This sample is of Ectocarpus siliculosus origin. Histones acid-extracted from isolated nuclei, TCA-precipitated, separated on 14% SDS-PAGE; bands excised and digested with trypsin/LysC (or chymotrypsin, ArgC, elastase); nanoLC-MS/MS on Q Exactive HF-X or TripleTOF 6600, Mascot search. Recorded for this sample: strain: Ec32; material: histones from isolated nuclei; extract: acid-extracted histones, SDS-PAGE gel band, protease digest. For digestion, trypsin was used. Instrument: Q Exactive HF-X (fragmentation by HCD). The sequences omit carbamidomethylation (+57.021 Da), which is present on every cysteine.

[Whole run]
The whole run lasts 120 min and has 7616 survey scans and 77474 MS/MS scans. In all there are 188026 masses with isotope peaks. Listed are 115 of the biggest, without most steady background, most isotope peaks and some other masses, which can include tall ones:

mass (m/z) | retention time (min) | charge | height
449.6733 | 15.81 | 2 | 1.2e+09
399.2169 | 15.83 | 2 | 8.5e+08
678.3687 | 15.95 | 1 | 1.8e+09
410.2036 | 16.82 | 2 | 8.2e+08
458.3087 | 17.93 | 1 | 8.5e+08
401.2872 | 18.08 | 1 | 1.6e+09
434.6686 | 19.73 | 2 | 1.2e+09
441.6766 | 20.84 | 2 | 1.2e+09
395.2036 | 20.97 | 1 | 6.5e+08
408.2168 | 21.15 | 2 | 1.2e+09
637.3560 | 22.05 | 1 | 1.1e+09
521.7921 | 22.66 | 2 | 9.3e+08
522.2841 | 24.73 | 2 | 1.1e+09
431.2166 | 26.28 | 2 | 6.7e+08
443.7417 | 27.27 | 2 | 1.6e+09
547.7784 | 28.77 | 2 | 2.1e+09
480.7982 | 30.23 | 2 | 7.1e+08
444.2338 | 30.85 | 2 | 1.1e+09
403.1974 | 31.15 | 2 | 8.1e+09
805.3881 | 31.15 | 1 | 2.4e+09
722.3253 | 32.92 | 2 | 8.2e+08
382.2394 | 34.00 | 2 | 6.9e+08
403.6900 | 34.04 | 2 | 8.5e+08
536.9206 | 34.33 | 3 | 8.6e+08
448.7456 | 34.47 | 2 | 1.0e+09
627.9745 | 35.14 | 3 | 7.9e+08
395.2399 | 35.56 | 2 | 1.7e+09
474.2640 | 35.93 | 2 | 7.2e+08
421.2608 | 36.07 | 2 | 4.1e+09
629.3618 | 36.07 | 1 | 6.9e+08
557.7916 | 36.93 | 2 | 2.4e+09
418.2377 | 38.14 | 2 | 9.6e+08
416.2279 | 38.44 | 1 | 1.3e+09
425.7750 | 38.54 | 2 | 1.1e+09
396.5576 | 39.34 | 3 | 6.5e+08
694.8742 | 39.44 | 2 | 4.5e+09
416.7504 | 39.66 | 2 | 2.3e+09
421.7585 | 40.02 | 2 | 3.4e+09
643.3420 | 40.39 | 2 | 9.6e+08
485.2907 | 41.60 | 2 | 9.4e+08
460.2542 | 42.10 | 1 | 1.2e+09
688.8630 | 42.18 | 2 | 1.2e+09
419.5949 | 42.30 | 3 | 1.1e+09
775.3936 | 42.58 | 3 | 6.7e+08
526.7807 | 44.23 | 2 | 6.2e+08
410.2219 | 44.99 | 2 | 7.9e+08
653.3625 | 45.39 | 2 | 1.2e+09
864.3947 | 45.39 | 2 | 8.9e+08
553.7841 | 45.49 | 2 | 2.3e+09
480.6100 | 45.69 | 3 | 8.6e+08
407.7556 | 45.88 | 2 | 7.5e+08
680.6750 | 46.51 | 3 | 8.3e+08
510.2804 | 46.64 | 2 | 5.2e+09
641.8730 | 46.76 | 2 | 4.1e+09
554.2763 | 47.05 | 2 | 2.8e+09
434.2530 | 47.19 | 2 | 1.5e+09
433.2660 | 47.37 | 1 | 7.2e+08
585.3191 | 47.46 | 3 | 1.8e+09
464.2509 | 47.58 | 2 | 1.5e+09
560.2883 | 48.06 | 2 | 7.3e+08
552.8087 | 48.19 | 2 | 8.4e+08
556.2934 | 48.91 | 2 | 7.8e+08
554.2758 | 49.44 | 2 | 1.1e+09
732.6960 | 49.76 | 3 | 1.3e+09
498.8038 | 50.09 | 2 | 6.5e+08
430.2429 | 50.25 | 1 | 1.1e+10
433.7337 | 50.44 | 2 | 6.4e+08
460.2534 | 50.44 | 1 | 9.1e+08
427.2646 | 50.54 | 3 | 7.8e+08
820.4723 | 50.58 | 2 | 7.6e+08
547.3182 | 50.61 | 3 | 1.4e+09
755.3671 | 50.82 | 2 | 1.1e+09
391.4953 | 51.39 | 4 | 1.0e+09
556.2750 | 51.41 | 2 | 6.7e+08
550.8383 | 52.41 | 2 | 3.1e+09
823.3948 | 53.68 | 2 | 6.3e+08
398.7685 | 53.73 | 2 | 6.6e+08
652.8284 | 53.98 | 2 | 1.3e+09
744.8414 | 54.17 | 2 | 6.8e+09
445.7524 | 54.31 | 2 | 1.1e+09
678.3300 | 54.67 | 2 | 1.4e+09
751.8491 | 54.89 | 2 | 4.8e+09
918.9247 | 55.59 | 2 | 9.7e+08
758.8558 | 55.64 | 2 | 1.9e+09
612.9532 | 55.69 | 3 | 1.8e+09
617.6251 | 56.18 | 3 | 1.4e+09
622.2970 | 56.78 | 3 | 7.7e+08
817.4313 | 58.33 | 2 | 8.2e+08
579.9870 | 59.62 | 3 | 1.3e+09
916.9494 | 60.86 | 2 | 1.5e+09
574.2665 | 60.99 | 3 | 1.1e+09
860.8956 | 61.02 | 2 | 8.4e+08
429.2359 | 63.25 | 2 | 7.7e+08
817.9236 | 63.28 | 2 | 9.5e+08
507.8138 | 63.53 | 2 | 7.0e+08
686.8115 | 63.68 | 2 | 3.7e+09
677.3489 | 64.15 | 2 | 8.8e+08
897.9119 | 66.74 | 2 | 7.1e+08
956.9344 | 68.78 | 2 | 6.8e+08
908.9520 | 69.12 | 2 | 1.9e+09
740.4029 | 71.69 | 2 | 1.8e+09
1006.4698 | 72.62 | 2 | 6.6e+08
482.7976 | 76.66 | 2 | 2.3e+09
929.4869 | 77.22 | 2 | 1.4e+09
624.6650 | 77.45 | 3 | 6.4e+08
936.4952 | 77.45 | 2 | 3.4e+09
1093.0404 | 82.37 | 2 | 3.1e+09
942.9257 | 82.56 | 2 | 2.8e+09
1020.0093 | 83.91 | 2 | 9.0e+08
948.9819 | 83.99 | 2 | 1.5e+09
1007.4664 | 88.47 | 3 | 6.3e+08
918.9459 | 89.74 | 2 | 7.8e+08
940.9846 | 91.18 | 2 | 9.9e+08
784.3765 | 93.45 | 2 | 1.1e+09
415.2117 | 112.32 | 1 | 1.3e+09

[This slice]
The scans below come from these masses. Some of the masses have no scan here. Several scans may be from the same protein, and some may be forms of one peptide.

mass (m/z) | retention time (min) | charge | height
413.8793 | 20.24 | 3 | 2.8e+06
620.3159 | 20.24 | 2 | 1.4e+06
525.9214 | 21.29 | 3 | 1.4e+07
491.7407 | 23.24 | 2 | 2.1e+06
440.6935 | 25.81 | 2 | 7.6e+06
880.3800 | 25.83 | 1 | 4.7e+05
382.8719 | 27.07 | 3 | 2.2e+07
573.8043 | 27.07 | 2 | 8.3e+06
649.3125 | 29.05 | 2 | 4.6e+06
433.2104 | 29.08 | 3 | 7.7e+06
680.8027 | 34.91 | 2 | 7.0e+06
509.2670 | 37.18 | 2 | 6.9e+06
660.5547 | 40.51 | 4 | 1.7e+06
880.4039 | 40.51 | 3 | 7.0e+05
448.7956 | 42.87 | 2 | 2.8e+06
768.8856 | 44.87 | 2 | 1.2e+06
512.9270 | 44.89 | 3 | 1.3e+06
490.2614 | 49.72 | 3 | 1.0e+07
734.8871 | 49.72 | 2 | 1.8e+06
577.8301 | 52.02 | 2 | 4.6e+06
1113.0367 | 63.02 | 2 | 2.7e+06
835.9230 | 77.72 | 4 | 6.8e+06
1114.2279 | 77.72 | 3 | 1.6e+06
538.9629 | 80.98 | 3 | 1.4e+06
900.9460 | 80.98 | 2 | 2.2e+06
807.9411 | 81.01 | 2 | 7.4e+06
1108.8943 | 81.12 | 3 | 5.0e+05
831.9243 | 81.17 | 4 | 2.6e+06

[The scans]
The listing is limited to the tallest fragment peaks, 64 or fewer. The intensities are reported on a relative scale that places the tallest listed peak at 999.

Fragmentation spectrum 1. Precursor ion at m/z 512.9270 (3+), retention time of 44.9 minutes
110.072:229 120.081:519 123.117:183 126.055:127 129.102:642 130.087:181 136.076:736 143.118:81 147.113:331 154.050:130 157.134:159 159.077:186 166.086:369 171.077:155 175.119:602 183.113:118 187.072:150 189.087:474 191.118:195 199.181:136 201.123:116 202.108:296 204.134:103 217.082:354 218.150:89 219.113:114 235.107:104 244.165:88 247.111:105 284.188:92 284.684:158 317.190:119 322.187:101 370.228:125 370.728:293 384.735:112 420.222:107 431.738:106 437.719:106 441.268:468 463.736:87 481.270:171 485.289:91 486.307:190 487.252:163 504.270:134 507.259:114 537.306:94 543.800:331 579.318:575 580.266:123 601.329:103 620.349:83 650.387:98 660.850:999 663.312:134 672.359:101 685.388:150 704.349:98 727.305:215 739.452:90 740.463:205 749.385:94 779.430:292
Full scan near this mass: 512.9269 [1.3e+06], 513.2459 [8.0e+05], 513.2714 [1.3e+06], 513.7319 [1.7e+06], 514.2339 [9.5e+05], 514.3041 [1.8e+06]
Peak labels: 175.119 -> y1 +R | 437.719 -> y7(2+) | 487.252 -> y8(2+) +V | 543.800 -> y9(2+) +L | 579.318 -> y10(2+) +A | 660.850 -> y11(2+) +Y | 217.082 -> b2 +SE | 189.087 -> a2 | 136.076 -> Y immonium
Possible identities:
* SEYALVGREELDR: probable
Protein: NAD(+) kinase (Esi_0005_0164, D8LNS5)

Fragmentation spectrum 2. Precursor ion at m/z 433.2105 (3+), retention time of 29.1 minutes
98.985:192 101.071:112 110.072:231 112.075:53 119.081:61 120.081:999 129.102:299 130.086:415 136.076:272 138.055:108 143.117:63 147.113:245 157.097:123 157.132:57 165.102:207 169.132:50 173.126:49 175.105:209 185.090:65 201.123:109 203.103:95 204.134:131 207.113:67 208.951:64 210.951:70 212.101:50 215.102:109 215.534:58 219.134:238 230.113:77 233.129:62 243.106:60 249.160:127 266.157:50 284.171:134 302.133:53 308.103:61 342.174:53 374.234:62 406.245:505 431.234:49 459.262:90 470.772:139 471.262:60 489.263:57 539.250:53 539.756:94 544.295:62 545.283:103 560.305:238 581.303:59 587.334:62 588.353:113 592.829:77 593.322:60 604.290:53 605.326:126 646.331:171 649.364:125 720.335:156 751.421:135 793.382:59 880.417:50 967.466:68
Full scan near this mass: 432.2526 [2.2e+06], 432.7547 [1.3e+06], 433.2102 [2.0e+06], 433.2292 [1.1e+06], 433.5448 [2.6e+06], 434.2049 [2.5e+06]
Peak labels: 147.113 -> y1 +K | 284.171 -> y2 +H | 545.283 -> y4 +NF | 646.331 -> y5 +T | 967.466 -> y8 +SSF | 203.103 -> b2 +TT | 129.102 -> y1-18 | 130.086 -> y1-17 | 539.756 -> y9-17(2+) | 185.090 -> b2-18 | 175.105 -> a2 | 101.071 -> Q immonium | 110.072 -> H immonium | 120.081 -> F immonium
Possible identities:
* TTQSSFTNFHK: confident
Protein: Uricase (Esi_0384_0022, D8LM50)

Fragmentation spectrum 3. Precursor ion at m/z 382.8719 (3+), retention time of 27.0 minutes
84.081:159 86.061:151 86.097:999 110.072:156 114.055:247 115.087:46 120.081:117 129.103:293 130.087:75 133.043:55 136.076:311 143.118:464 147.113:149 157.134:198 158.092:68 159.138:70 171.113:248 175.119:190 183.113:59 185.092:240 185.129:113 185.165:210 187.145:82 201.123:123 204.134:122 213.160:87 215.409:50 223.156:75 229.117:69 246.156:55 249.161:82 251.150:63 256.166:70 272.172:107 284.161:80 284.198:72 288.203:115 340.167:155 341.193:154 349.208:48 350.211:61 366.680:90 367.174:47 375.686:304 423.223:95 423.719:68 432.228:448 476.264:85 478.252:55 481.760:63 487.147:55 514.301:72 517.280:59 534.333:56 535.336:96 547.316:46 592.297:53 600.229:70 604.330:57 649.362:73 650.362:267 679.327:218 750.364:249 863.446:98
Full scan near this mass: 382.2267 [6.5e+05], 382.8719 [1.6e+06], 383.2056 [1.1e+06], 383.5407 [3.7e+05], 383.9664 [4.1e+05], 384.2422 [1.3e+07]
Peak labels: 147.113 -> y1 +K | 204.134 -> y2 +G | 341.193 -> y3 +H | 478.252 -> y4 +H | 592.297 -> y5 +N | 679.327 -> y6 +S | 340.167 -> y6(2+) | 750.364 -> y7 +A | 375.686 -> y7(2+) | 863.446 -> y8 +L | 432.228 -> y8(2+) | 481.760 -> y9(2+) +V | 517.280 -> y10(2+) +A | 114.055 -> b1 +[+42.0106]-A | 185.092 -> b2 +A | 284.161 -> b3 +V | 129.103 -> y1-18 | 130.087 -> y1-17 | 366.680 -> y7-18(2+) | 367.174 -> y7-17(2+) | 423.223 -> y8-18(2+) | 423.719 -> y8-17(2+) | 86.061 -> a1 | 256.166 -> a3 | 143.118 -> internal-AV-28 | 157.134 -> internal-LA-28 | 171.113 -> internal-AV | 185.129 -> internal-LA | 185.165 -> internal-VL-28 | 213.160 -> internal-VL | 284.198 -> internal-AVL | 84.081 -> K-17 immonium | 86.097 -> L/I immonium | 110.072 -> H immonium
Possible identities:
* [+42.0106]-AAVLASNHHGK: confident
Protein: Uricase (Esi_0384_0022, D8LM50)

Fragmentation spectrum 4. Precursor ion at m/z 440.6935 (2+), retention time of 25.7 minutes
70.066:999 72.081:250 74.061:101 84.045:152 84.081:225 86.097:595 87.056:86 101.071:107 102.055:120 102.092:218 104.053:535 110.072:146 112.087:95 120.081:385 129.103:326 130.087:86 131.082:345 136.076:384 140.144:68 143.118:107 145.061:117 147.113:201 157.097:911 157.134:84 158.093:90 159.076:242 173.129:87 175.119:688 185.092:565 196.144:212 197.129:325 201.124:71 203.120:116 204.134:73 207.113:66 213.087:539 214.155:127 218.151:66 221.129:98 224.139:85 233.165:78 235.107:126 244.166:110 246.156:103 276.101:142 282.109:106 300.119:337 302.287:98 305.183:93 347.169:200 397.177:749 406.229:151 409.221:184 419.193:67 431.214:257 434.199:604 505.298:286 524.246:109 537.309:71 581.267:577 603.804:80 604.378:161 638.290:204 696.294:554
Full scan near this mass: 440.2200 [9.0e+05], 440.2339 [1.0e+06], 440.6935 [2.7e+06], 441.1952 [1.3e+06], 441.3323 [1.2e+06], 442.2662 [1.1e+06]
Peak labels: 175.119 -> y1 +R | 347.169 -> y3 +GD | 434.199 -> y4 +S | 581.267 -> y5 +F | 696.294 -> y6 +D | 397.177 -> y7(2+) +P | 185.092 -> b2 +SP | 300.119 -> b3 +D | 158.093 -> y1-17 | 282.109 -> b3-18 | 157.097 -> a2 | 145.061 -> internal-SG | 207.113 -> internal-FS-28 | 213.087 -> internal-PD | 235.107 -> internal-FS | 70.066 -> P immonium | 112.087 -> R-17 immonium | 120.081 -> F immonium
Possible identities:
* SPDFSGDR: confident
Protein: Uricase (Esi_0384_0022, D8LM50)

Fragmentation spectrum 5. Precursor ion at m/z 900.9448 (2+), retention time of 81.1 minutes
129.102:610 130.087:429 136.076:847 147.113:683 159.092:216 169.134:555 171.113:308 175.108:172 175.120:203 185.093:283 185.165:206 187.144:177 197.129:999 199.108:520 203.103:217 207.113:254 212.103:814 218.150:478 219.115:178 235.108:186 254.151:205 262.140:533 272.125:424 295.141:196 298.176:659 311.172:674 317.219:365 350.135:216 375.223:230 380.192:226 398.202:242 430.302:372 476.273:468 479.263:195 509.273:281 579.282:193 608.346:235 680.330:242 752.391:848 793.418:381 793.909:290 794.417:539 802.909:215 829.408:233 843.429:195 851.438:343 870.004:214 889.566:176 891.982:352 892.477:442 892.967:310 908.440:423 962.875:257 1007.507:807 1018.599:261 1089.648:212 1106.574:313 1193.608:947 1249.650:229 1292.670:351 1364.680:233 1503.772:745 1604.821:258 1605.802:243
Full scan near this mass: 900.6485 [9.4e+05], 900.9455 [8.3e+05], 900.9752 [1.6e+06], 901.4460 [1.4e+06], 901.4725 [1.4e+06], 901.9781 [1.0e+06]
Peak labels: 147.113 -> y1 +K | 218.150 -> y2 +A | 317.219 -> y3 +V | 430.302 -> y4 +I | 889.566 -> y8 | 1018.599 -> y9 +E | 1089.648 -> y10 +A | 1249.650 -> y11 +C | 1364.680 -> y12 +D | 203.103 -> b2 +TT | 129.102 -> y1-18 | 130.087 -> y1-17 | 185.093 -> b2-18 | 272.125 -> b3-18 | 175.108 -> a2 | 262.140 -> a3 | 350.135 -> internal-SFD
Possible identities:
* TTSFDCAEQFAIIVAK: confident
Protein: Uricase (Esi_0384_0022, D8LM50)

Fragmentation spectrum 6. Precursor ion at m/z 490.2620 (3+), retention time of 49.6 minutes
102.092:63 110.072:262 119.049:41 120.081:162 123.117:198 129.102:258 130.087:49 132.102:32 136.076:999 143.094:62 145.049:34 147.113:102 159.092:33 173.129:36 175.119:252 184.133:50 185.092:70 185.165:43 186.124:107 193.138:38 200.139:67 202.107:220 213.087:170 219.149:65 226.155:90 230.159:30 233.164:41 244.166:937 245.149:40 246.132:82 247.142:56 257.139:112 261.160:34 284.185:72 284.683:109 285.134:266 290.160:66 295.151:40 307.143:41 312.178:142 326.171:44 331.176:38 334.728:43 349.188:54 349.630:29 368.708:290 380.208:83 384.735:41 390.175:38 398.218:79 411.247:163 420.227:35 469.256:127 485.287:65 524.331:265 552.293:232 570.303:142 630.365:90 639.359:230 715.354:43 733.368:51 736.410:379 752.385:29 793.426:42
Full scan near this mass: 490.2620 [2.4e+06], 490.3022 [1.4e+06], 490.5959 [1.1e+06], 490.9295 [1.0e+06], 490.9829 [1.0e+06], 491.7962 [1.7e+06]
Peak labels: 175.119 -> y1 +R | 312.178 -> y2 +H | 411.247 -> y3 +V | 524.331 -> y4 +L | 639.359 -> y5 +D | 736.410 -> y6 +P | 368.708 -> y6(2+) | 285.134 -> b2 +HF | 398.218 -> b3 +L | 469.256 -> b4 +A | 570.303 -> b5 +T | 733.368 -> b6 +Y | 295.151 -> y2-17 | 380.208 -> b3-18 | 552.293 -> b5-18 | 715.354 -> b6-18 | 257.139 -> a2 | 185.092 -> internal-PD-28 | 213.087 -> internal-PD | 233.164 -> internal-FL-28 | 261.160 -> internal-FL | 326.171 -> internal-PDL | 110.072 -> H immonium | 120.081 -> F immonium | 136.076 -> Y immonium
Possible identities:
* HFLATYPDLVHR: confident
Protein: Uricase (Esi_0384_0022, D8LM50)

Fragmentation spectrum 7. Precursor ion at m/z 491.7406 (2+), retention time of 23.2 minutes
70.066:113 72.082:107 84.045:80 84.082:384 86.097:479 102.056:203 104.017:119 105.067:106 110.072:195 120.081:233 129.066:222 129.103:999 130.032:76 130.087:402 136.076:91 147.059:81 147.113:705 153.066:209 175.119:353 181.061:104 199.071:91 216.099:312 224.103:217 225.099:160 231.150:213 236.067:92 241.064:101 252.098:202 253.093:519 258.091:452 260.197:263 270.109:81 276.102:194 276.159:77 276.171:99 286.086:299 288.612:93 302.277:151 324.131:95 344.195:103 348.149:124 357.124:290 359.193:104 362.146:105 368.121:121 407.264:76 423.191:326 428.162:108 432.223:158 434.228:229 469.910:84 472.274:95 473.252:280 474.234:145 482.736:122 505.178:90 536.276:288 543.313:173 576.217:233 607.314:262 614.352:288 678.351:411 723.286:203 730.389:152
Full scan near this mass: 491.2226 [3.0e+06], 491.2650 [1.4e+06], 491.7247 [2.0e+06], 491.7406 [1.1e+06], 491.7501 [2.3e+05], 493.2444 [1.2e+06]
Peak labels: 147.113 -> y1 +K | 260.197 -> y2 +L | 407.264 -> y3 +F | 730.389 -> y6 +DHA | 434.228 -> y7(2+) +H | 253.093 -> b2 +DH | 368.121 -> b3 +D | 505.178 -> b4 +H | 576.217 -> b5 +A | 288.612 -> b5(2+) | 723.286 -> b6 +F | 362.146 -> b6(2+) | 129.103 -> y1-18 | 130.087 -> y1-17 | 225.099 -> a2 | 482.736 -> parent-18(2+) | 324.131 -> internal-DHA | 84.082 -> K-17 immonium | 86.097 -> L/I immonium | 110.072 -> H immonium | 120.081 -> F immonium
Possible identities:
* DHDHAFLK: confident
Protein: Uricase (Esi_0384_0022, D8LM50)

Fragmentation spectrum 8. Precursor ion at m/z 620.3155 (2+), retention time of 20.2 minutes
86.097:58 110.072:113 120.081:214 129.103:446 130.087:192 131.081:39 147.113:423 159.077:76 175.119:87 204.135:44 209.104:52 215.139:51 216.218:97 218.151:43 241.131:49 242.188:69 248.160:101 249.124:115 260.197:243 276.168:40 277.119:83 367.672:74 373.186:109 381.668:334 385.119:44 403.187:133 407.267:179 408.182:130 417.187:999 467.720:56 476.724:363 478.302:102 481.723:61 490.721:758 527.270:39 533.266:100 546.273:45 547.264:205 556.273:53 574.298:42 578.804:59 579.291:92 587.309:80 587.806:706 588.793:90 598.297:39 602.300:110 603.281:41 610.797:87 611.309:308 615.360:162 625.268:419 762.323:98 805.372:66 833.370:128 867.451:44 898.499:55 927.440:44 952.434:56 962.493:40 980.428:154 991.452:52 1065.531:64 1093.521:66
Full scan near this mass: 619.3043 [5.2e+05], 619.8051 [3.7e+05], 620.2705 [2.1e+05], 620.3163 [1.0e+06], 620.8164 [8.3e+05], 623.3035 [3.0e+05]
Compared with scan 7, the neutral mass is about 257.15 Da heavier. Recurring here: that scan's y1, y2 and y3. Moved by the same mass, divided by the ion's charge: scan 7's b3 to 625.268 (b5 here), b4 to 762.323 (b6 here), b5 to 833.370 (b7 here), b5(2+) to 417.187 (b7(2+) here), b6 to 980.428 (b8 here).
Peak labels: 147.113 -> y1 +K | 260.197 -> y2 +L | 407.267 -> y3 +F | 478.302 -> y4 +A | 615.360 -> y5 +H | 867.451 -> y7 +HD | 373.186 -> b3 +TRD | 625.268 -> b5 +HD | 762.323 -> b6 +H | 381.668 -> b6(2+) | 833.370 -> b7 +A | 417.187 -> b7(2+) | 980.428 -> b8 +F | 490.721 -> b8(2+) | 1093.521 -> b9 +L | 547.264 -> b9(2+) | 129.103 -> y1-18 | 130.087 -> y1-17 | 242.188 -> y2-18 | 241.131 -> b2-17 | 408.182 -> b7-18(2+) | 481.723 -> b8-18(2+) | 805.372 -> a7 | 952.434 -> a8 | 1065.531 -> a9 | 611.309 -> parent-18(2+) | 209.104 -> internal-HA | 86.097 -> L/I immonium | 110.072 -> H immonium | 120.081 -> F immonium
Possible identities:
* TRDHDHAFLK: confident
Protein: Uricase (Esi_0384_0022, D8LM50)

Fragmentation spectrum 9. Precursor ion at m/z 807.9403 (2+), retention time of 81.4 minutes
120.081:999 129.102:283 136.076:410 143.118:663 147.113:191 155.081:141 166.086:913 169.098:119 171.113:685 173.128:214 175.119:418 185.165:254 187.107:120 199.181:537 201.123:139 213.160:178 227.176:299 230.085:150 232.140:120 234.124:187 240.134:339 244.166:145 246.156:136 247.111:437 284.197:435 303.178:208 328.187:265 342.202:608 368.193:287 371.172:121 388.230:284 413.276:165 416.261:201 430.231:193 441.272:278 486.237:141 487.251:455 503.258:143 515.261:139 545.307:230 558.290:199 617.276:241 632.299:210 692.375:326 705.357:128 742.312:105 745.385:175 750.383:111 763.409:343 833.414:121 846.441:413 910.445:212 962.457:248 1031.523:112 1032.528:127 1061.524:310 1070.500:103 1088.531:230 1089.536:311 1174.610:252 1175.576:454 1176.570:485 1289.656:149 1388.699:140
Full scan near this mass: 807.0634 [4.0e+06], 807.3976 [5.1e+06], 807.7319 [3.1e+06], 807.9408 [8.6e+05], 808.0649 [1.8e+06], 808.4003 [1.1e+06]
Peak labels: 147.113 -> y1 +K | 430.231 -> y4 +PAD | 487.251 -> y5 +G | 558.290 -> y6 +A | 705.357 -> y7 +F | 833.414 -> y8 +Q | 962.457 -> y9 +E | 1061.524 -> y10 +V | 1174.610 -> y11 +L | 1388.699 -> y13 +DV | 227.176 -> b2 +II | 342.202 -> b3 +D | 441.272 -> b4 +V | 129.102 -> y1-18 | 199.181 -> a2 | 413.276 -> a4 | 328.187 -> internal-IDV | 120.081 -> F immonium
Possible identities:
* IIDVLVEQFAGPADK: confident
Protein: Uricase (Esi_0384_0022, D8LM50)
Another precursor seems to contribute: VM[+15.9949]PAAMPGVNFLSGGQTLEDAAAR, 3+, precursor 807.07. Ions: 175.119 -> y1 | 246.156 -> y2 | 247.111 -> b2 | 388.230 -> y4 | 486.237 -> b5 | 503.258 -> y5 | 617.276 -> b6 | 632.299 -> y6 | 745.385 -> y7 | 1088.531 -> y11

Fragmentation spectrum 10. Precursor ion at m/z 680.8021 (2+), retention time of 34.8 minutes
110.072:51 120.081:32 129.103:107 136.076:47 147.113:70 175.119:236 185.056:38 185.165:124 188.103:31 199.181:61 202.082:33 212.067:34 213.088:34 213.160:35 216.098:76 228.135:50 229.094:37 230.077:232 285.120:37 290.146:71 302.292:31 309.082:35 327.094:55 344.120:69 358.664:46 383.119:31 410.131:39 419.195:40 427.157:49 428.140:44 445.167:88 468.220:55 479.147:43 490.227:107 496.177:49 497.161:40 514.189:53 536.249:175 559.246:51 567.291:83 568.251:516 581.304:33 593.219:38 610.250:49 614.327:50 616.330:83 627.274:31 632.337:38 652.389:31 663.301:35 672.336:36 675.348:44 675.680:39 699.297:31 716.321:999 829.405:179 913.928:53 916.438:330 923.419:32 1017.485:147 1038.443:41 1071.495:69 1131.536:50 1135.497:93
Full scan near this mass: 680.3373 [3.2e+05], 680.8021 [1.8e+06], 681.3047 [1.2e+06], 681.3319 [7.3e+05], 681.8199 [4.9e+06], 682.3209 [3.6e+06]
Peak labels: 175.119 -> y1 +R | 290.146 -> y2 +D | 490.227 -> y4 +AE | 716.321 -> y6 +PE | 358.664 -> y6(2+) | 829.405 -> y7 +L | 916.438 -> y8 +S | 1017.485 -> y9 +T | 1131.536 -> y10 +N | 230.077 -> b2 +DN | 344.120 -> b3 +N | 445.167 -> b4 +T | 699.297 -> y6-17 | 212.067 -> b2-18 | 327.094 -> b3-17 | 427.157 -> b4-18 | 428.140 -> b4-17 | 514.189 -> b5-18 | 627.274 -> b6-18 | 202.082 -> a2 | 188.103 -> internal-NT-28 | 216.098 -> internal-NT | 229.094 -> internal-NN
Possible identities:
* DNNTSLPEAEDR: confident
Protein: Uricase (Esi_0384_0022, D8LM50)

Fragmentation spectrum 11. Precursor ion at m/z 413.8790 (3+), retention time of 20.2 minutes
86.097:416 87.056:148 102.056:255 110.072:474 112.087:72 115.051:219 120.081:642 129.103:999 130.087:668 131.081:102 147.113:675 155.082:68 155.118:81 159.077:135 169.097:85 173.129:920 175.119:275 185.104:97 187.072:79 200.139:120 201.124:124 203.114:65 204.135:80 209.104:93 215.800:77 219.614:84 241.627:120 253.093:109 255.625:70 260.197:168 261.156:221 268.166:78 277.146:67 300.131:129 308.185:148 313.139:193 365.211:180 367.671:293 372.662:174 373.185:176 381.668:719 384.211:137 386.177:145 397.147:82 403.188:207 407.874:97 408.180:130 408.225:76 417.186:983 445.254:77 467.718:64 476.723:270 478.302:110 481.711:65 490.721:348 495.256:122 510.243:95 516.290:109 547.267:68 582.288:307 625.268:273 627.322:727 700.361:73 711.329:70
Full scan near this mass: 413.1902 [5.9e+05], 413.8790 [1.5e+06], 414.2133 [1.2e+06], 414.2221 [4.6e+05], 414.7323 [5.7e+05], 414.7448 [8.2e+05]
The same neutral mass as scan 8, at another charge and at about the same time. Recurring here: scan 8's b5, b6(2+), b7(2+), b8(2+), b9(2+), y1, y2 and y4.
Peak labels: 147.113 -> y1 +K | 260.197 -> y2 +L | 204.135 -> y3(2+) +F | 478.302 -> y4 +A | 308.185 -> y5(2+) +H | 373.185 -> b3 +TRD | 510.243 -> b4 +H | 255.625 -> b4(2+) | 625.268 -> b5 +D | 313.139 -> b5(2+) | 381.668 -> b6(2+) +H | 417.186 -> b7(2+) +A | 490.721 -> b8(2+) +F | 547.267 -> b9(2+) +L | 129.103 -> y1-18 | 130.087 -> y1-17 | 372.662 -> b6-18(2+) | 408.180 -> b7-18(2+) | 481.711 -> b8-18(2+) | 407.874 -> parent-18(3+) | 209.104 -> internal-HA | 253.093 -> internal-DH | 86.097 -> L/I immonium | 110.072 -> H immonium | 112.087 -> R-17 immonium | 120.081 -> F immonium
Possible identities:
* TRDHDHAFLK: confident
Protein: Uricase (Esi_0384_0022, D8LM50)
Another precursor seems to contribute: GGESSFGGK, 2+, precursor 413.19. Ions: 115.051 -> b2 | 261.156 -> y3 | 408.225 -> y4 | 495.256 -> y5 | 582.288 -> y6 | 711.329 -> y7

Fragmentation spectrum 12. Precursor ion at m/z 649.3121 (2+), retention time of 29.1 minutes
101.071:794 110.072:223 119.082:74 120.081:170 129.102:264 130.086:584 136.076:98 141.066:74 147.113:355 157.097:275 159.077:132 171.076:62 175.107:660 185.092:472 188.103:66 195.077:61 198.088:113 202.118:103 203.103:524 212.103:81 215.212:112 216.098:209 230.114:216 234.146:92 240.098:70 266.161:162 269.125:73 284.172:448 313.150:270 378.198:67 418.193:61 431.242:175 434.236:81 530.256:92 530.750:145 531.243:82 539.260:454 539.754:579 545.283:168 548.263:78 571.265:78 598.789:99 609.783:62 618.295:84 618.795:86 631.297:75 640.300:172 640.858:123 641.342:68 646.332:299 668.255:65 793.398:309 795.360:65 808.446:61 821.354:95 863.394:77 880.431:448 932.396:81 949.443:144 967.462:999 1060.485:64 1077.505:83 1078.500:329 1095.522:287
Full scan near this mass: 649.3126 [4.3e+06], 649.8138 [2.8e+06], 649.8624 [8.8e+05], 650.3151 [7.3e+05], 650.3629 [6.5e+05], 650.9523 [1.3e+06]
Same neutral mass as scan 2, at another charge and at about the same time. Shared peaks include that scan's b2, y1, y2, y4, y5 and y8.
Peak labels: 147.113 -> y1 +K | 284.172 -> y2 +H | 431.242 -> y3 +F | 545.283 -> y4 +N | 646.332 -> y5 +T | 793.398 -> y6 +F | 880.431 -> y7 +S | 967.462 -> y8 +S | 1095.522 -> y9 +Q | 548.263 -> y9(2+) | 598.789 -> y10(2+) +T | 203.103 -> b2 +TT | 418.193 -> b4 +QS | 129.102 -> y1-18 | 130.086 -> y1-17 | 266.161 -> y2-18 | 1077.505 -> y9-18 | 1078.500 -> y9-17 | 539.260 -> y9-18(2+) | 539.754 -> y9-17(2+) | 185.092 -> b2-18 | 313.150 -> b3-18 | 175.107 -> a2 | 188.103 -> internal-QS-28 | 198.088 -> internal-QS-18 | 202.118 -> internal-TQ-28 | 212.103 -> internal-TQ-18 | 216.098 -> internal-QS | 230.114 -> internal-TQ | 101.071 -> Q immonium | 110.072 -> H immonium | 120.081 -> F immonium
Possible identities:
* TTQSSFTNFHK: confident
Protein: Uricase (Esi_0384_0022, D8LM50)

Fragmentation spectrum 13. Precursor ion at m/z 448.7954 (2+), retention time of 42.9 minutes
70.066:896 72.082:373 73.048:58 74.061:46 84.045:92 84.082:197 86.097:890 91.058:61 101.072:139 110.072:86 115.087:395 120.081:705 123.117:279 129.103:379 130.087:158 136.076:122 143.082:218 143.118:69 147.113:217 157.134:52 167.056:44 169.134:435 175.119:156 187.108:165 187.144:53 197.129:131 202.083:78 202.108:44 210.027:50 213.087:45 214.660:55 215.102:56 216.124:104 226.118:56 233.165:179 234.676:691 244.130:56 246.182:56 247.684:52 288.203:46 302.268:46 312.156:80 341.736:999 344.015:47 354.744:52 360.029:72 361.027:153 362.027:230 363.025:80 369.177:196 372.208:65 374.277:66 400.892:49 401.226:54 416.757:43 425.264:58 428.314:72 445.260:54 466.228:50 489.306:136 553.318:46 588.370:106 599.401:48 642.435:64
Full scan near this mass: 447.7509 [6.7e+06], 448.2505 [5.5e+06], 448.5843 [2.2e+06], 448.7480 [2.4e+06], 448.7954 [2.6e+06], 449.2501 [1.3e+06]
Peak labels: nothing assigned
Possible identities: unassigned

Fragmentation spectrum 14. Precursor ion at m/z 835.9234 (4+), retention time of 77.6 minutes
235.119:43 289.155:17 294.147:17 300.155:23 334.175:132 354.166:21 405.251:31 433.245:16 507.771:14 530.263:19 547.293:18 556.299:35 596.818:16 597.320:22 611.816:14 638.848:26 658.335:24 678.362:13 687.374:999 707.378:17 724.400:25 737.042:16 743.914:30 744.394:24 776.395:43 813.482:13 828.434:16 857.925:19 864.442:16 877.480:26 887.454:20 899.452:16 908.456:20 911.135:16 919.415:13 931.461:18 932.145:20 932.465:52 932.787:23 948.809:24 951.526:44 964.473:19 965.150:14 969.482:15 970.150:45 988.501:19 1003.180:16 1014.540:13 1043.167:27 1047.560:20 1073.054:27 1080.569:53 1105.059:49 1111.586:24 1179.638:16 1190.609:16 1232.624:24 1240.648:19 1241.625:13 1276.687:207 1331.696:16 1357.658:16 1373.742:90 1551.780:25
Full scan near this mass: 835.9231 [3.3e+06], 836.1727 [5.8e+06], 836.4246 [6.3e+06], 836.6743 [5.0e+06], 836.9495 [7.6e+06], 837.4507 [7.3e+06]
Peak labels: 294.147 -> y2 +M[+15.9949]K | 707.378 -> y6 | 877.480 -> y8 +GI | 1014.540 -> y9 +H | 507.771 -> y9(2+) | 1111.586 -> y10 +P | 556.299 -> y10(2+) | 1240.648 -> y11 +E | 1551.780 -> y14 +PVD | 776.395 -> y14(2+) | 857.925 -> y15(2+) +Y | 931.461 -> y16(2+) +F | 1105.059 -> y19(2+) +PHI | 737.042 -> y19(3+) | 908.456 -> y24(3+) | 932.145 -> y25(3+) +A | 970.150 -> y26(3+) +N | 1003.180 -> y27(3+) +V | 334.175 -> b3 +YGL | 433.245 -> b4 +V | 547.293 -> b5 +N | 813.482 -> y8-64 | 611.816 -> y11-18(2+) | 744.394 -> y14-64(2+) | 1073.054 -> y19-64(2+) | 530.263 -> b5-17 | 405.251 -> a4 | 658.335 -> internal-PHIFY
Possible identities:
* YGLVNADQTGLPHIFYPVDEPHGIIQATM[+15.9949]K: probable
Protein: Uricase (Esi_0384_0022, D8LM50)

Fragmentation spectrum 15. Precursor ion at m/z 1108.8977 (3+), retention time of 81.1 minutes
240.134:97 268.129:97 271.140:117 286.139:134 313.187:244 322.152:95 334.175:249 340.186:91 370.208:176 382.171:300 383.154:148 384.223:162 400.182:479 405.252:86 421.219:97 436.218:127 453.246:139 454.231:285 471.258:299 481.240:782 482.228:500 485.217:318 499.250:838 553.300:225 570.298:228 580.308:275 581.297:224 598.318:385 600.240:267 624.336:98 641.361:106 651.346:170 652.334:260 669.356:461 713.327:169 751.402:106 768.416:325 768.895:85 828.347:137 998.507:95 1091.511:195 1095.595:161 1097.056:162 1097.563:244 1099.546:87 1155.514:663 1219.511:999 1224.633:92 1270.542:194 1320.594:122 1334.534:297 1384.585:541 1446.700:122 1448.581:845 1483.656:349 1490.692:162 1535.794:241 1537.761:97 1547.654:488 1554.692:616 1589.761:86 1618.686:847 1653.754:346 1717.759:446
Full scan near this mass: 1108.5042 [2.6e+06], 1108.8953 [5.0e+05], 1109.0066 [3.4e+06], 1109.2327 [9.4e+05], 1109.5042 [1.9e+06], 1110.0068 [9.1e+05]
Relative to scan 14, this peptide measures about 15.99 Da lighter. Shared peaks include scan 14's b3. Moved by the same mass, divided by the ion's charge: scan 14's y10 to 1095.595, y11 to 1224.633, y14 to 1535.794, y19(2+) to 1097.056.
Peak labels: 1095.595 -> y10 | 1224.633 -> y11 +E | 1535.794 -> y14 +PVD | 1097.056 -> y19(2+) | 1446.700 -> y26(2+) | 334.175 -> b3 +YGL | 1589.761 -> b29(2+) | 1097.563 -> y19(2+) iso1
Possible identities:
* YGLVNADQTGLPHIFYPVDEPHGIIQATMK: possible
Protein: Uricase (Esi_0384_0022, D8LM50), if the peptide is right
Another precursor seems to contribute: EGVNVVAVNDPFM[+15.9949]DIDYM[+15.9949]R, 2+, precursor 1108.50. Ions: 286.139 -> b3 | 322.152 -> y2 | 400.182 -> b4 | 485.217 -> y3 | 499.250 -> b5 | 598.318 -> b6 | 600.240 -> y4 | 669.356 -> b7 | 713.327 -> y5 | 768.416 -> b8 | 828.347 -> y6 | 1219.511 -> y9 | 1334.534 -> y10 | 1448.581 -> y11 | 1618.686 -> y13

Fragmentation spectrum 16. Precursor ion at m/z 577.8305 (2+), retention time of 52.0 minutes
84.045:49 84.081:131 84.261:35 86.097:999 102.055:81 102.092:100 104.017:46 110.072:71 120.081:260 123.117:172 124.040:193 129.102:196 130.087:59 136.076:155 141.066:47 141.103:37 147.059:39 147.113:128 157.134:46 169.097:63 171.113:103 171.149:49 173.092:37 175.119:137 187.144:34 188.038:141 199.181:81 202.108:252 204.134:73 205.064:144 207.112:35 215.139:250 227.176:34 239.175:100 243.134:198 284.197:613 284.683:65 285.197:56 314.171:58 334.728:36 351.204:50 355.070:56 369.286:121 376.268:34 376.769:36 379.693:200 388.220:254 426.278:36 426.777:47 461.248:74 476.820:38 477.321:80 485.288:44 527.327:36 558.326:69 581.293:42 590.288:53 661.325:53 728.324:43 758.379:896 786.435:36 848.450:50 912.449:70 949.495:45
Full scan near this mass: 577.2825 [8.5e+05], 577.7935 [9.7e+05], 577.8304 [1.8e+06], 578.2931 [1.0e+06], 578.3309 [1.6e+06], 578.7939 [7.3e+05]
Peak labels: 175.119 -> y1 +R | 461.248 -> y5 | 590.288 -> y6 +E | 661.325 -> y7 +A | 758.379 -> y8 +P | 379.693 -> y8(2+) | 171.113 -> b2 +LG | 284.197 -> b3 +L | 84.045 -> E-18 immonium | 86.097 -> L/I immonium | 102.055 -> E immonium
Possible identities:
* LGLIPAEGASAR: probable
Protein: NAD(+) kinase (Esi_0005_0164, D8LNS5)

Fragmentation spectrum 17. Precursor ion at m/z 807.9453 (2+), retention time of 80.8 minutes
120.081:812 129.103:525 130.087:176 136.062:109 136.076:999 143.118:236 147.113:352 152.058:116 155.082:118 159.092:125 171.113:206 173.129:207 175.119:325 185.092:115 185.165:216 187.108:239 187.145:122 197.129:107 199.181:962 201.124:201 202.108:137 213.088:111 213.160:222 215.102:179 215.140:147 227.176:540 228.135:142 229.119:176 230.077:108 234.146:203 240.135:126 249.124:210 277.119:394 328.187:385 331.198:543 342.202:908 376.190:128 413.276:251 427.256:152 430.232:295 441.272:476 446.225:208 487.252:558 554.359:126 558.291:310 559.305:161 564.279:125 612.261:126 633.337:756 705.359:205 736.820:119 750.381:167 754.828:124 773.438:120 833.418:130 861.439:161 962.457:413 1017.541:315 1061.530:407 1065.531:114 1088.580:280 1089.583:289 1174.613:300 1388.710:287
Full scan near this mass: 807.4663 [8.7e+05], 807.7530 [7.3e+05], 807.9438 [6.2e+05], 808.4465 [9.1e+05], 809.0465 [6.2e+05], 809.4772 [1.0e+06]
The same precursor as scan 9. The peaks in common include that scan's y5, y6, y7, y8, y9, y10, y11 and y13.
Peak labels: 147.113 -> y1 +K | 430.232 -> y4 +PAD | 487.252 -> y5 +G | 558.291 -> y6 +A | 705.359 -> y7 +F | 833.418 -> y8 +Q | 962.457 -> y9 +E | 1061.530 -> y10 +V | 1174.613 -> y11 +L | 1388.710 -> y13 +DV | 227.176 -> b2 +II | 342.202 -> b3 +D | 441.272 -> b4 +V | 554.359 -> b5 +L | 129.103 -> y1-18 | 130.087 -> y1-17 | 199.181 -> a2 | 413.276 -> a4 | 155.082 -> internal-GP | 185.165 -> internal-VL-28 | 187.108 -> internal-DV-28 | 201.124 -> internal-ID-28 | 213.160 -> internal-VL | 215.102 -> internal-DV | 229.119 -> internal-ID | 328.187 -> internal-IDV | 427.256 -> internal-DVLV | 120.081 -> F immonium
Possible identities:
* IIDVLVEQFAGPADK: probable
Protein: Uricase (Esi_0384_0022, D8LM50)
Another precursor seems to contribute: FEVYDVDTAYSSSDATLIDPSK, 3+, precursor 808.38. Ions: 234.146 -> y2 | 277.119 -> b2 | 331.198 -> y3 | 376.190 -> b3 | 446.225 -> y4 | 773.438 -> y7

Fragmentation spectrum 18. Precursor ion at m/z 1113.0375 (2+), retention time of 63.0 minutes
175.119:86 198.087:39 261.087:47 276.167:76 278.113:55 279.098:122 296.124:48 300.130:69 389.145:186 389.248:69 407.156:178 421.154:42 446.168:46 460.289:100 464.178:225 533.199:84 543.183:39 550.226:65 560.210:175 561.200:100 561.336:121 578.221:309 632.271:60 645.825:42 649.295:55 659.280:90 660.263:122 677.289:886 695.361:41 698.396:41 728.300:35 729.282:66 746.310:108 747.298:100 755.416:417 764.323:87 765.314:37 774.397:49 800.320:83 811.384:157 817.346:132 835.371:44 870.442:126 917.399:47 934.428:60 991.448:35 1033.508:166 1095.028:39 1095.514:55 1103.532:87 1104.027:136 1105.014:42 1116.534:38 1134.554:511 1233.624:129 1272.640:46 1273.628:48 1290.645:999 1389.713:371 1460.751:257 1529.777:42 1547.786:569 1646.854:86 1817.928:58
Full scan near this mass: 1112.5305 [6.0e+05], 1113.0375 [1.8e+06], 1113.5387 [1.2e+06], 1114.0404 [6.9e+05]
Peak labels: nothing assigned
Possible identities: not identified

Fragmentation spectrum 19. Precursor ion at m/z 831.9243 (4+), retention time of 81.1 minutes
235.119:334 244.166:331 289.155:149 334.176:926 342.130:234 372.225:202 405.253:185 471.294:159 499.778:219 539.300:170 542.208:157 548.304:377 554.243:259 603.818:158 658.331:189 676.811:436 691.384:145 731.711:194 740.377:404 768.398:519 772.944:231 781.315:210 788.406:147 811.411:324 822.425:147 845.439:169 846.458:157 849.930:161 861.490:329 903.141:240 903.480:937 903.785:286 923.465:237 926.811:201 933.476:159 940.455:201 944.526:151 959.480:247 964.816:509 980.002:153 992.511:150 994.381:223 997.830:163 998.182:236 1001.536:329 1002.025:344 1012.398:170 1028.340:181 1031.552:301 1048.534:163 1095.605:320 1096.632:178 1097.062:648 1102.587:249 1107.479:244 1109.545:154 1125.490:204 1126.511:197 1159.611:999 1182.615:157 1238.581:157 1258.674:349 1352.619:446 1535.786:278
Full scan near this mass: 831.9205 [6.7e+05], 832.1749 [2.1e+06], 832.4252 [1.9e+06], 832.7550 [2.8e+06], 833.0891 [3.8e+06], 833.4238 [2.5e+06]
Against scan 14, this peptide measures about 16.00 Da lighter. Recurring here: that scan's b3. Shifted by that mass, divided by the ion's charge: scan 14's y6 to 691.384, y8 to 861.490, y9(2+) to 499.778, y10 to 1095.605, y10(2+) to 548.304.
Peak labels: 691.384 -> y6 | 861.490 -> y8 +GI | 499.778 -> y9(2+) +H | 1095.605 -> y10 +P | 548.304 -> y10(2+) | 1535.786 -> y14 | 768.398 -> y14(2+) | 849.930 -> y15(2+) +Y | 923.465 -> y16(2+) +F | 980.002 -> y17(2+) +I | 1048.534 -> y18(2+) +H | 1097.062 -> y19(2+) +P | 731.711 -> y19(3+) | 788.406 -> y21(3+) +GL | 926.811 -> y25(3+) | 964.816 -> y26(3+) +N | 997.830 -> y27(3+) +V | 334.176 -> b3 +YGL | 740.377 -> b14(2+) | 539.300 -> y10-18(2+) | 603.818 -> y11-18(2+) | 342.130 -> internal-DEP | 658.331 -> internal-PHIFY
Possible identities:
* YGLVNADQTGLPHIFYPVDEPHGIIQATMK: confident
Protein: Uricase (Esi_0384_0022, D8LM50)

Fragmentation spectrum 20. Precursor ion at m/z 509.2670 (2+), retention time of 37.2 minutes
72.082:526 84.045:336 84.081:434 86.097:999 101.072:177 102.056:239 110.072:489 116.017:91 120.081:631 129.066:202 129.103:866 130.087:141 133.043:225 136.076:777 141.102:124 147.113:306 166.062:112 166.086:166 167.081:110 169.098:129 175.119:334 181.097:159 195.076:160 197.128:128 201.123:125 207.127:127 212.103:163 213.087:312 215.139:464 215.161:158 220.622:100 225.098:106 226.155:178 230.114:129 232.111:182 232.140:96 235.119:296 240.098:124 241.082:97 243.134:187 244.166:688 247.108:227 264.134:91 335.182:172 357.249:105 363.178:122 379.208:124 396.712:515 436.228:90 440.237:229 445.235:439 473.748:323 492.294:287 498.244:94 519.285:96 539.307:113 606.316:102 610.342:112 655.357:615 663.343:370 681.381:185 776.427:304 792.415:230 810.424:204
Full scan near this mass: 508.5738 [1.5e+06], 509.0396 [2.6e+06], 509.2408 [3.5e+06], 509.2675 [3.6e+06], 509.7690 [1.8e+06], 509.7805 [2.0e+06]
Peak labels: 175.119 -> y1 +R | 232.140 -> y2 +G | 379.208 -> y3 +F | 492.294 -> y4 +L | 655.357 -> y5 +Y | 792.415 -> y6 +H | 396.712 -> y6(2+) | 445.235 -> y7(2+) +P | 473.748 -> y8(2+) +G | 129.066 -> b2 +AG | 363.178 -> b4 +PH | 101.072 -> a2 | 335.182 -> a4 | 86.097 -> L/I immonium | 110.072 -> H immonium | 120.081 -> F immonium | 136.076 -> Y immonium
Possible identities:
* AGPHYLFGR: confident
Protein: Uricase (Esi_0384_0022, D8LM50)
Another precursor seems to contribute: QYYCVEAAVHQR, 3+, precursor 508.57. Ions: 440.237 -> y3 | 539.307 -> y4 | 610.342 -> y5 | 681.381 -> y6 | 810.424 -> y7

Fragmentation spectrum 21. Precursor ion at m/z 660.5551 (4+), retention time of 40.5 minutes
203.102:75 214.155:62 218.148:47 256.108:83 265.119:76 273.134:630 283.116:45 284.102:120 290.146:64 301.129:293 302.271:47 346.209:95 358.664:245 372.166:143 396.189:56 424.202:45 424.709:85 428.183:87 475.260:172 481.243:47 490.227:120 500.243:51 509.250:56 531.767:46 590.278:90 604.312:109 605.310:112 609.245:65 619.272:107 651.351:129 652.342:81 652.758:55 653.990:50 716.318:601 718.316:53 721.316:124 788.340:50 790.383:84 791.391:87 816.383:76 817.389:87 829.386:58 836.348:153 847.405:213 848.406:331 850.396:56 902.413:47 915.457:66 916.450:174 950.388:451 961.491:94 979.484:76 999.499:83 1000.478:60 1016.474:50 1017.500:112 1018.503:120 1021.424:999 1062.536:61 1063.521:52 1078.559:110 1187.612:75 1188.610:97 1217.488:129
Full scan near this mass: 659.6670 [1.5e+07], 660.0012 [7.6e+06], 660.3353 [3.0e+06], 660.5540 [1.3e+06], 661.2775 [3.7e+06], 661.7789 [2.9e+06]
Against scan 10, the neutral mass is about 1278.60 Da heavier. The peaks in common include scan 10's y2, y4, y6, y6(2+), y8 and y9.
Peak labels: 290.146 -> y2 +DR | 490.227 -> y4 +AE | 619.272 -> y5 +E | 716.318 -> y6 +P | 358.664 -> y6(2+) | 916.450 -> y8 +SL | 1017.500 -> y9 +T | 509.250 -> y9(2+) | 203.102 -> b2 +TT | 301.129 -> y5-18(2+) | 1000.478 -> y9-17 | 500.243 -> y9-18(2+) | 1018.503 -> y9 iso1
Possible identities:
* TTQSSFTNFHKDNNTSLPEAEDR: probable
Protein: Uricase (Esi_0384_0022, D8LM50)
Another precursor seems to contribute: NWANDMDEGAAK, 2+, precursor 661.28. Ions: 346.209 -> y4 | 372.166 -> b3 | 590.278 -> y6 | 721.316 -> y7 | 836.348 -> y8 | 950.388 -> y9 | 1021.424 -> y10

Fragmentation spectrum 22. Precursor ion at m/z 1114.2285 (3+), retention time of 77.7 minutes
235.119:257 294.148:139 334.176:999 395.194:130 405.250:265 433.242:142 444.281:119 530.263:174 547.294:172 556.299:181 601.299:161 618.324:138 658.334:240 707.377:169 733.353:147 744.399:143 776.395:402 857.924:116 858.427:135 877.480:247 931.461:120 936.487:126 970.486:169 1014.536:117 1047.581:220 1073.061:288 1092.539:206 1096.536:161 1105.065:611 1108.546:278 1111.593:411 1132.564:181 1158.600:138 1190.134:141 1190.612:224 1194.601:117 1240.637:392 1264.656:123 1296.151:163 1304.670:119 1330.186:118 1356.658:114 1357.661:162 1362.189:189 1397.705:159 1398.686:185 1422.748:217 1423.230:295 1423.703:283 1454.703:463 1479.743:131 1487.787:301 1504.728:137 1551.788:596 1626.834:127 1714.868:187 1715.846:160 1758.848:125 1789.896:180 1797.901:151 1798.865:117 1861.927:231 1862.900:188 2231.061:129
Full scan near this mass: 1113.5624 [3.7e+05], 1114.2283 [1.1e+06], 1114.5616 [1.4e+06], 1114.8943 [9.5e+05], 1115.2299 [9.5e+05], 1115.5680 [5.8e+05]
The same neutral mass as scan 14, in a different charge state and at about the same time. Recurring here: scan 14's y10, y10(2+), y11, y14, y14(2+), y15(2+), y16(2+) and y19(2+).
Peak labels: 294.148 -> y2 +M[+15.9949]K | 395.194 -> y3 +T | 707.377 -> y6 +IQA | 877.480 -> y8 +GI | 1014.536 -> y9 +H | 1111.593 -> y10 +P | 556.299 -> y10(2+) | 1240.637 -> y11 +E | 1454.703 -> y13 +VD | 1551.788 -> y14 +P | 776.395 -> y14(2+) | 1714.868 -> y15 +Y | 857.924 -> y15(2+) | 1861.927 -> y16 +F | 931.461 -> y16(2+) | 1105.065 -> y19(2+) +PHI | 1190.134 -> y21(2+) +GL | 1304.670 -> y23(2+) +QT | 1362.189 -> y24(2+) +D | 1397.705 -> y25(2+) +A | 334.176 -> b3 +YGL | 433.242 -> b4 +V | 547.294 -> b5 +N | 618.324 -> b6 +A | 733.353 -> b7 +D | 1132.564 -> b11 | 1479.743 -> b14 +PHI | 1626.834 -> b15 +F | 1789.896 -> b16 +Y | 1487.787 -> y14-64 | 744.399 -> y14-64(2+) | 1073.061 -> y19-64(2+) | 1096.536 -> y19-17(2+) | 1296.151 -> y23-17(2+) | 1330.186 -> y24-64(2+) | 530.263 -> b5-17 | 601.299 -> b6-17 | 405.250 -> a4 | 1108.546 -> parent-17(3+) | 235.119 -> internal-PH | 658.334 -> internal-PHIFY | 858.427 -> y15(2+) iso1
Possible identities:
* YGLVNADQTGLPHIFYPVDEPHGIIQATM[+15.9949]K: confident
Protein: Uricase (Esi_0384_0022, D8LM50)

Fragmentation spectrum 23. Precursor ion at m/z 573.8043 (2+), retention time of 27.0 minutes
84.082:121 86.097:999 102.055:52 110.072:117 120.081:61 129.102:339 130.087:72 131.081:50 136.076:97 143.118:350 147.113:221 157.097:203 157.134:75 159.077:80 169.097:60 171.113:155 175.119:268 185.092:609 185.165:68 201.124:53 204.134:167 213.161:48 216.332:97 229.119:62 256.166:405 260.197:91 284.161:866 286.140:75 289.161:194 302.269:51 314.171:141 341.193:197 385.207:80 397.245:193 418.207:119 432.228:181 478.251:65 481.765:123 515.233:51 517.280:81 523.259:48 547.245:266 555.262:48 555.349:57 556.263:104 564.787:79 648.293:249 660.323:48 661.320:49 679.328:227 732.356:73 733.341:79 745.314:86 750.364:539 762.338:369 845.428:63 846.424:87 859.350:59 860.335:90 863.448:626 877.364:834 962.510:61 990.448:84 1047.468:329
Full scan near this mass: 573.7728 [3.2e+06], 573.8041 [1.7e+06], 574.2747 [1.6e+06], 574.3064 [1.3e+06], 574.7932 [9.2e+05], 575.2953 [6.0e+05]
Same neutral mass as scan 3, in a different charge state and at about the same time. The peaks in common include that scan's y3, y4, y6, y7, y8, y8(2+), y9(2+) and y10(2+).
Peak labels: 147.113 -> y1 +K | 204.134 -> y2 +G | 341.193 -> y3 +H | 478.251 -> y4 +H | 679.328 -> y6 +SN | 750.364 -> y7 +A | 863.448 -> y8 +L | 432.228 -> y8(2+) | 962.510 -> y9 +V | 481.765 -> y9(2+) | 517.280 -> y10(2+) +A | 185.092 -> b2 +[+42.0106]-AA | 284.161 -> b3 +V | 397.245 -> b4 +L | 129.102 -> y1-18 | 130.087 -> y1-17 | 661.320 -> y6-18 | 732.356 -> y7-18 | 733.341 -> y7-17 | 846.424 -> y8-17 | 157.097 -> a2 | 256.166 -> a3 | 131.081 -> internal-AS-28 | 143.118 -> internal-AV-28 | 159.077 -> internal-AS | 171.113 -> internal-AV | 185.165 -> internal-VL-28 | 213.161 -> internal-VL | 84.082 -> K-17 immonium | 86.097 -> L/I immonium | 110.072 -> H immonium
Possible identities:
* [+42.0106]-AAVLASNHHGK: confident
Protein: Uricase (Esi_0384_0022, D8LM50)
Another precursor seems to contribute: VGIDNTEENR, 2+, precursor 573.77. Ions: 175.119 -> y1 | 289.161 -> y2 | 385.207 -> b4 | 418.207 -> y3 | 547.245 -> y4 | 648.293 -> y5 | 762.338 -> y6 | 877.364 -> y7 | 990.448 -> y8 | 1047.468 -> y9

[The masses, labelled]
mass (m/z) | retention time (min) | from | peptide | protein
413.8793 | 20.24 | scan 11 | TRDHDHAFLK | Uricase (D8LM50)
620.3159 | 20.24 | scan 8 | TRDHDHAFLK | Uricase (D8LM50)
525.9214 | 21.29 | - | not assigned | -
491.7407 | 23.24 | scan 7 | DHDHAFLK | Uricase (D8LM50)
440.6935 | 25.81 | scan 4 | SPDFSGDR | Uricase (D8LM50)
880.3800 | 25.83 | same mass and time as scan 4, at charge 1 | SPDFSGDR | Uricase (D8LM50)
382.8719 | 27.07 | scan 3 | [+42.0106]-AAVLASNHHGK | Uricase (D8LM50)
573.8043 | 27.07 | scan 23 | [+42.0106]-AAVLASNHHGK | Uricase (D8LM50)
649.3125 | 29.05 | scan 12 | TTQSSFTNFHK | Uricase (D8LM50)
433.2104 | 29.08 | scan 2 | TTQSSFTNFHK | Uricase (D8LM50)
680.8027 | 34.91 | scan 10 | DNNTSLPEAEDR | Uricase (D8LM50)
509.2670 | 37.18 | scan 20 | AGPHYLFGR | Uricase (D8LM50)
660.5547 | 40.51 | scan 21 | TTQSSFTNFHKDNNTSLPEAEDR | Uricase (D8LM50)
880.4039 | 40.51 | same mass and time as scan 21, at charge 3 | TTQSSFTNFHKDNNTSLPEAEDR | Uricase (D8LM50)
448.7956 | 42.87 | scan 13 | not assigned | -
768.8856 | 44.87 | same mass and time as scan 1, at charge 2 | SEYALVGREELDR | NAD(+) kinase (D8LNS5)
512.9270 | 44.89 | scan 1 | SEYALVGREELDR | NAD(+) kinase (D8LNS5)
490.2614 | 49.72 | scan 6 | HFLATYPDLVHR | Uricase (D8LM50)
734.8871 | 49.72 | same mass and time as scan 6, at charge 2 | HFLATYPDLVHR | Uricase (D8LM50)
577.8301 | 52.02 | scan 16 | LGLIPAEGASAR | NAD(+) kinase (D8LNS5)
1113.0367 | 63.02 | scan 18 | not assigned | -
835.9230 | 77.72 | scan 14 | YGLVNADQTGLPHIFYPVDEPHGIIQATM[+15.9949]K | Uricase (D8LM50)
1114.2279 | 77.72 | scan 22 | YGLVNADQTGLPHIFYPVDEPHGIIQATM[+15.9949]K | Uricase (D8LM50)
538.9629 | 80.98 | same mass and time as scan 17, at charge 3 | IIDVLVEQFAGPADK | Uricase (D8LM50)
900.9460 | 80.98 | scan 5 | TTSFDCAEQFAIIVAK | Uricase (D8LM50)
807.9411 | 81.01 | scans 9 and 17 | IIDVLVEQFAGPADK | Uricase (D8LM50)
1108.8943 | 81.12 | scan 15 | YGLVNADQTGLPHIFYPVDEPHGIIQATMK (uncertain) | Uricase (D8LM50), if the peptide is right
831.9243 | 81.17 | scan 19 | YGLVNADQTGLPHIFYPVDEPHGIIQATMK | Uricase (D8LM50)

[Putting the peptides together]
- Scans 1 and 16: 2 peptides of NAD(+) kinase (Esi_0005_0164, D8LNS5). These scans cover residues 74-86 and 209-220 of its 347 residues.
- Scans 2, 3, 4, 5, 6, 7, 8, 9, 10, 11, 12, 14, 17, 19, 20, 21, 22 and 23: 12 peptides of Uricase (Esi_0384_0022, D8LM50). These scans cover residues 2-12, 70-97, 119-137, 164-186, 203-210, 213-227 and 272-301 of its 307 residues. Scan 15 may belong here too.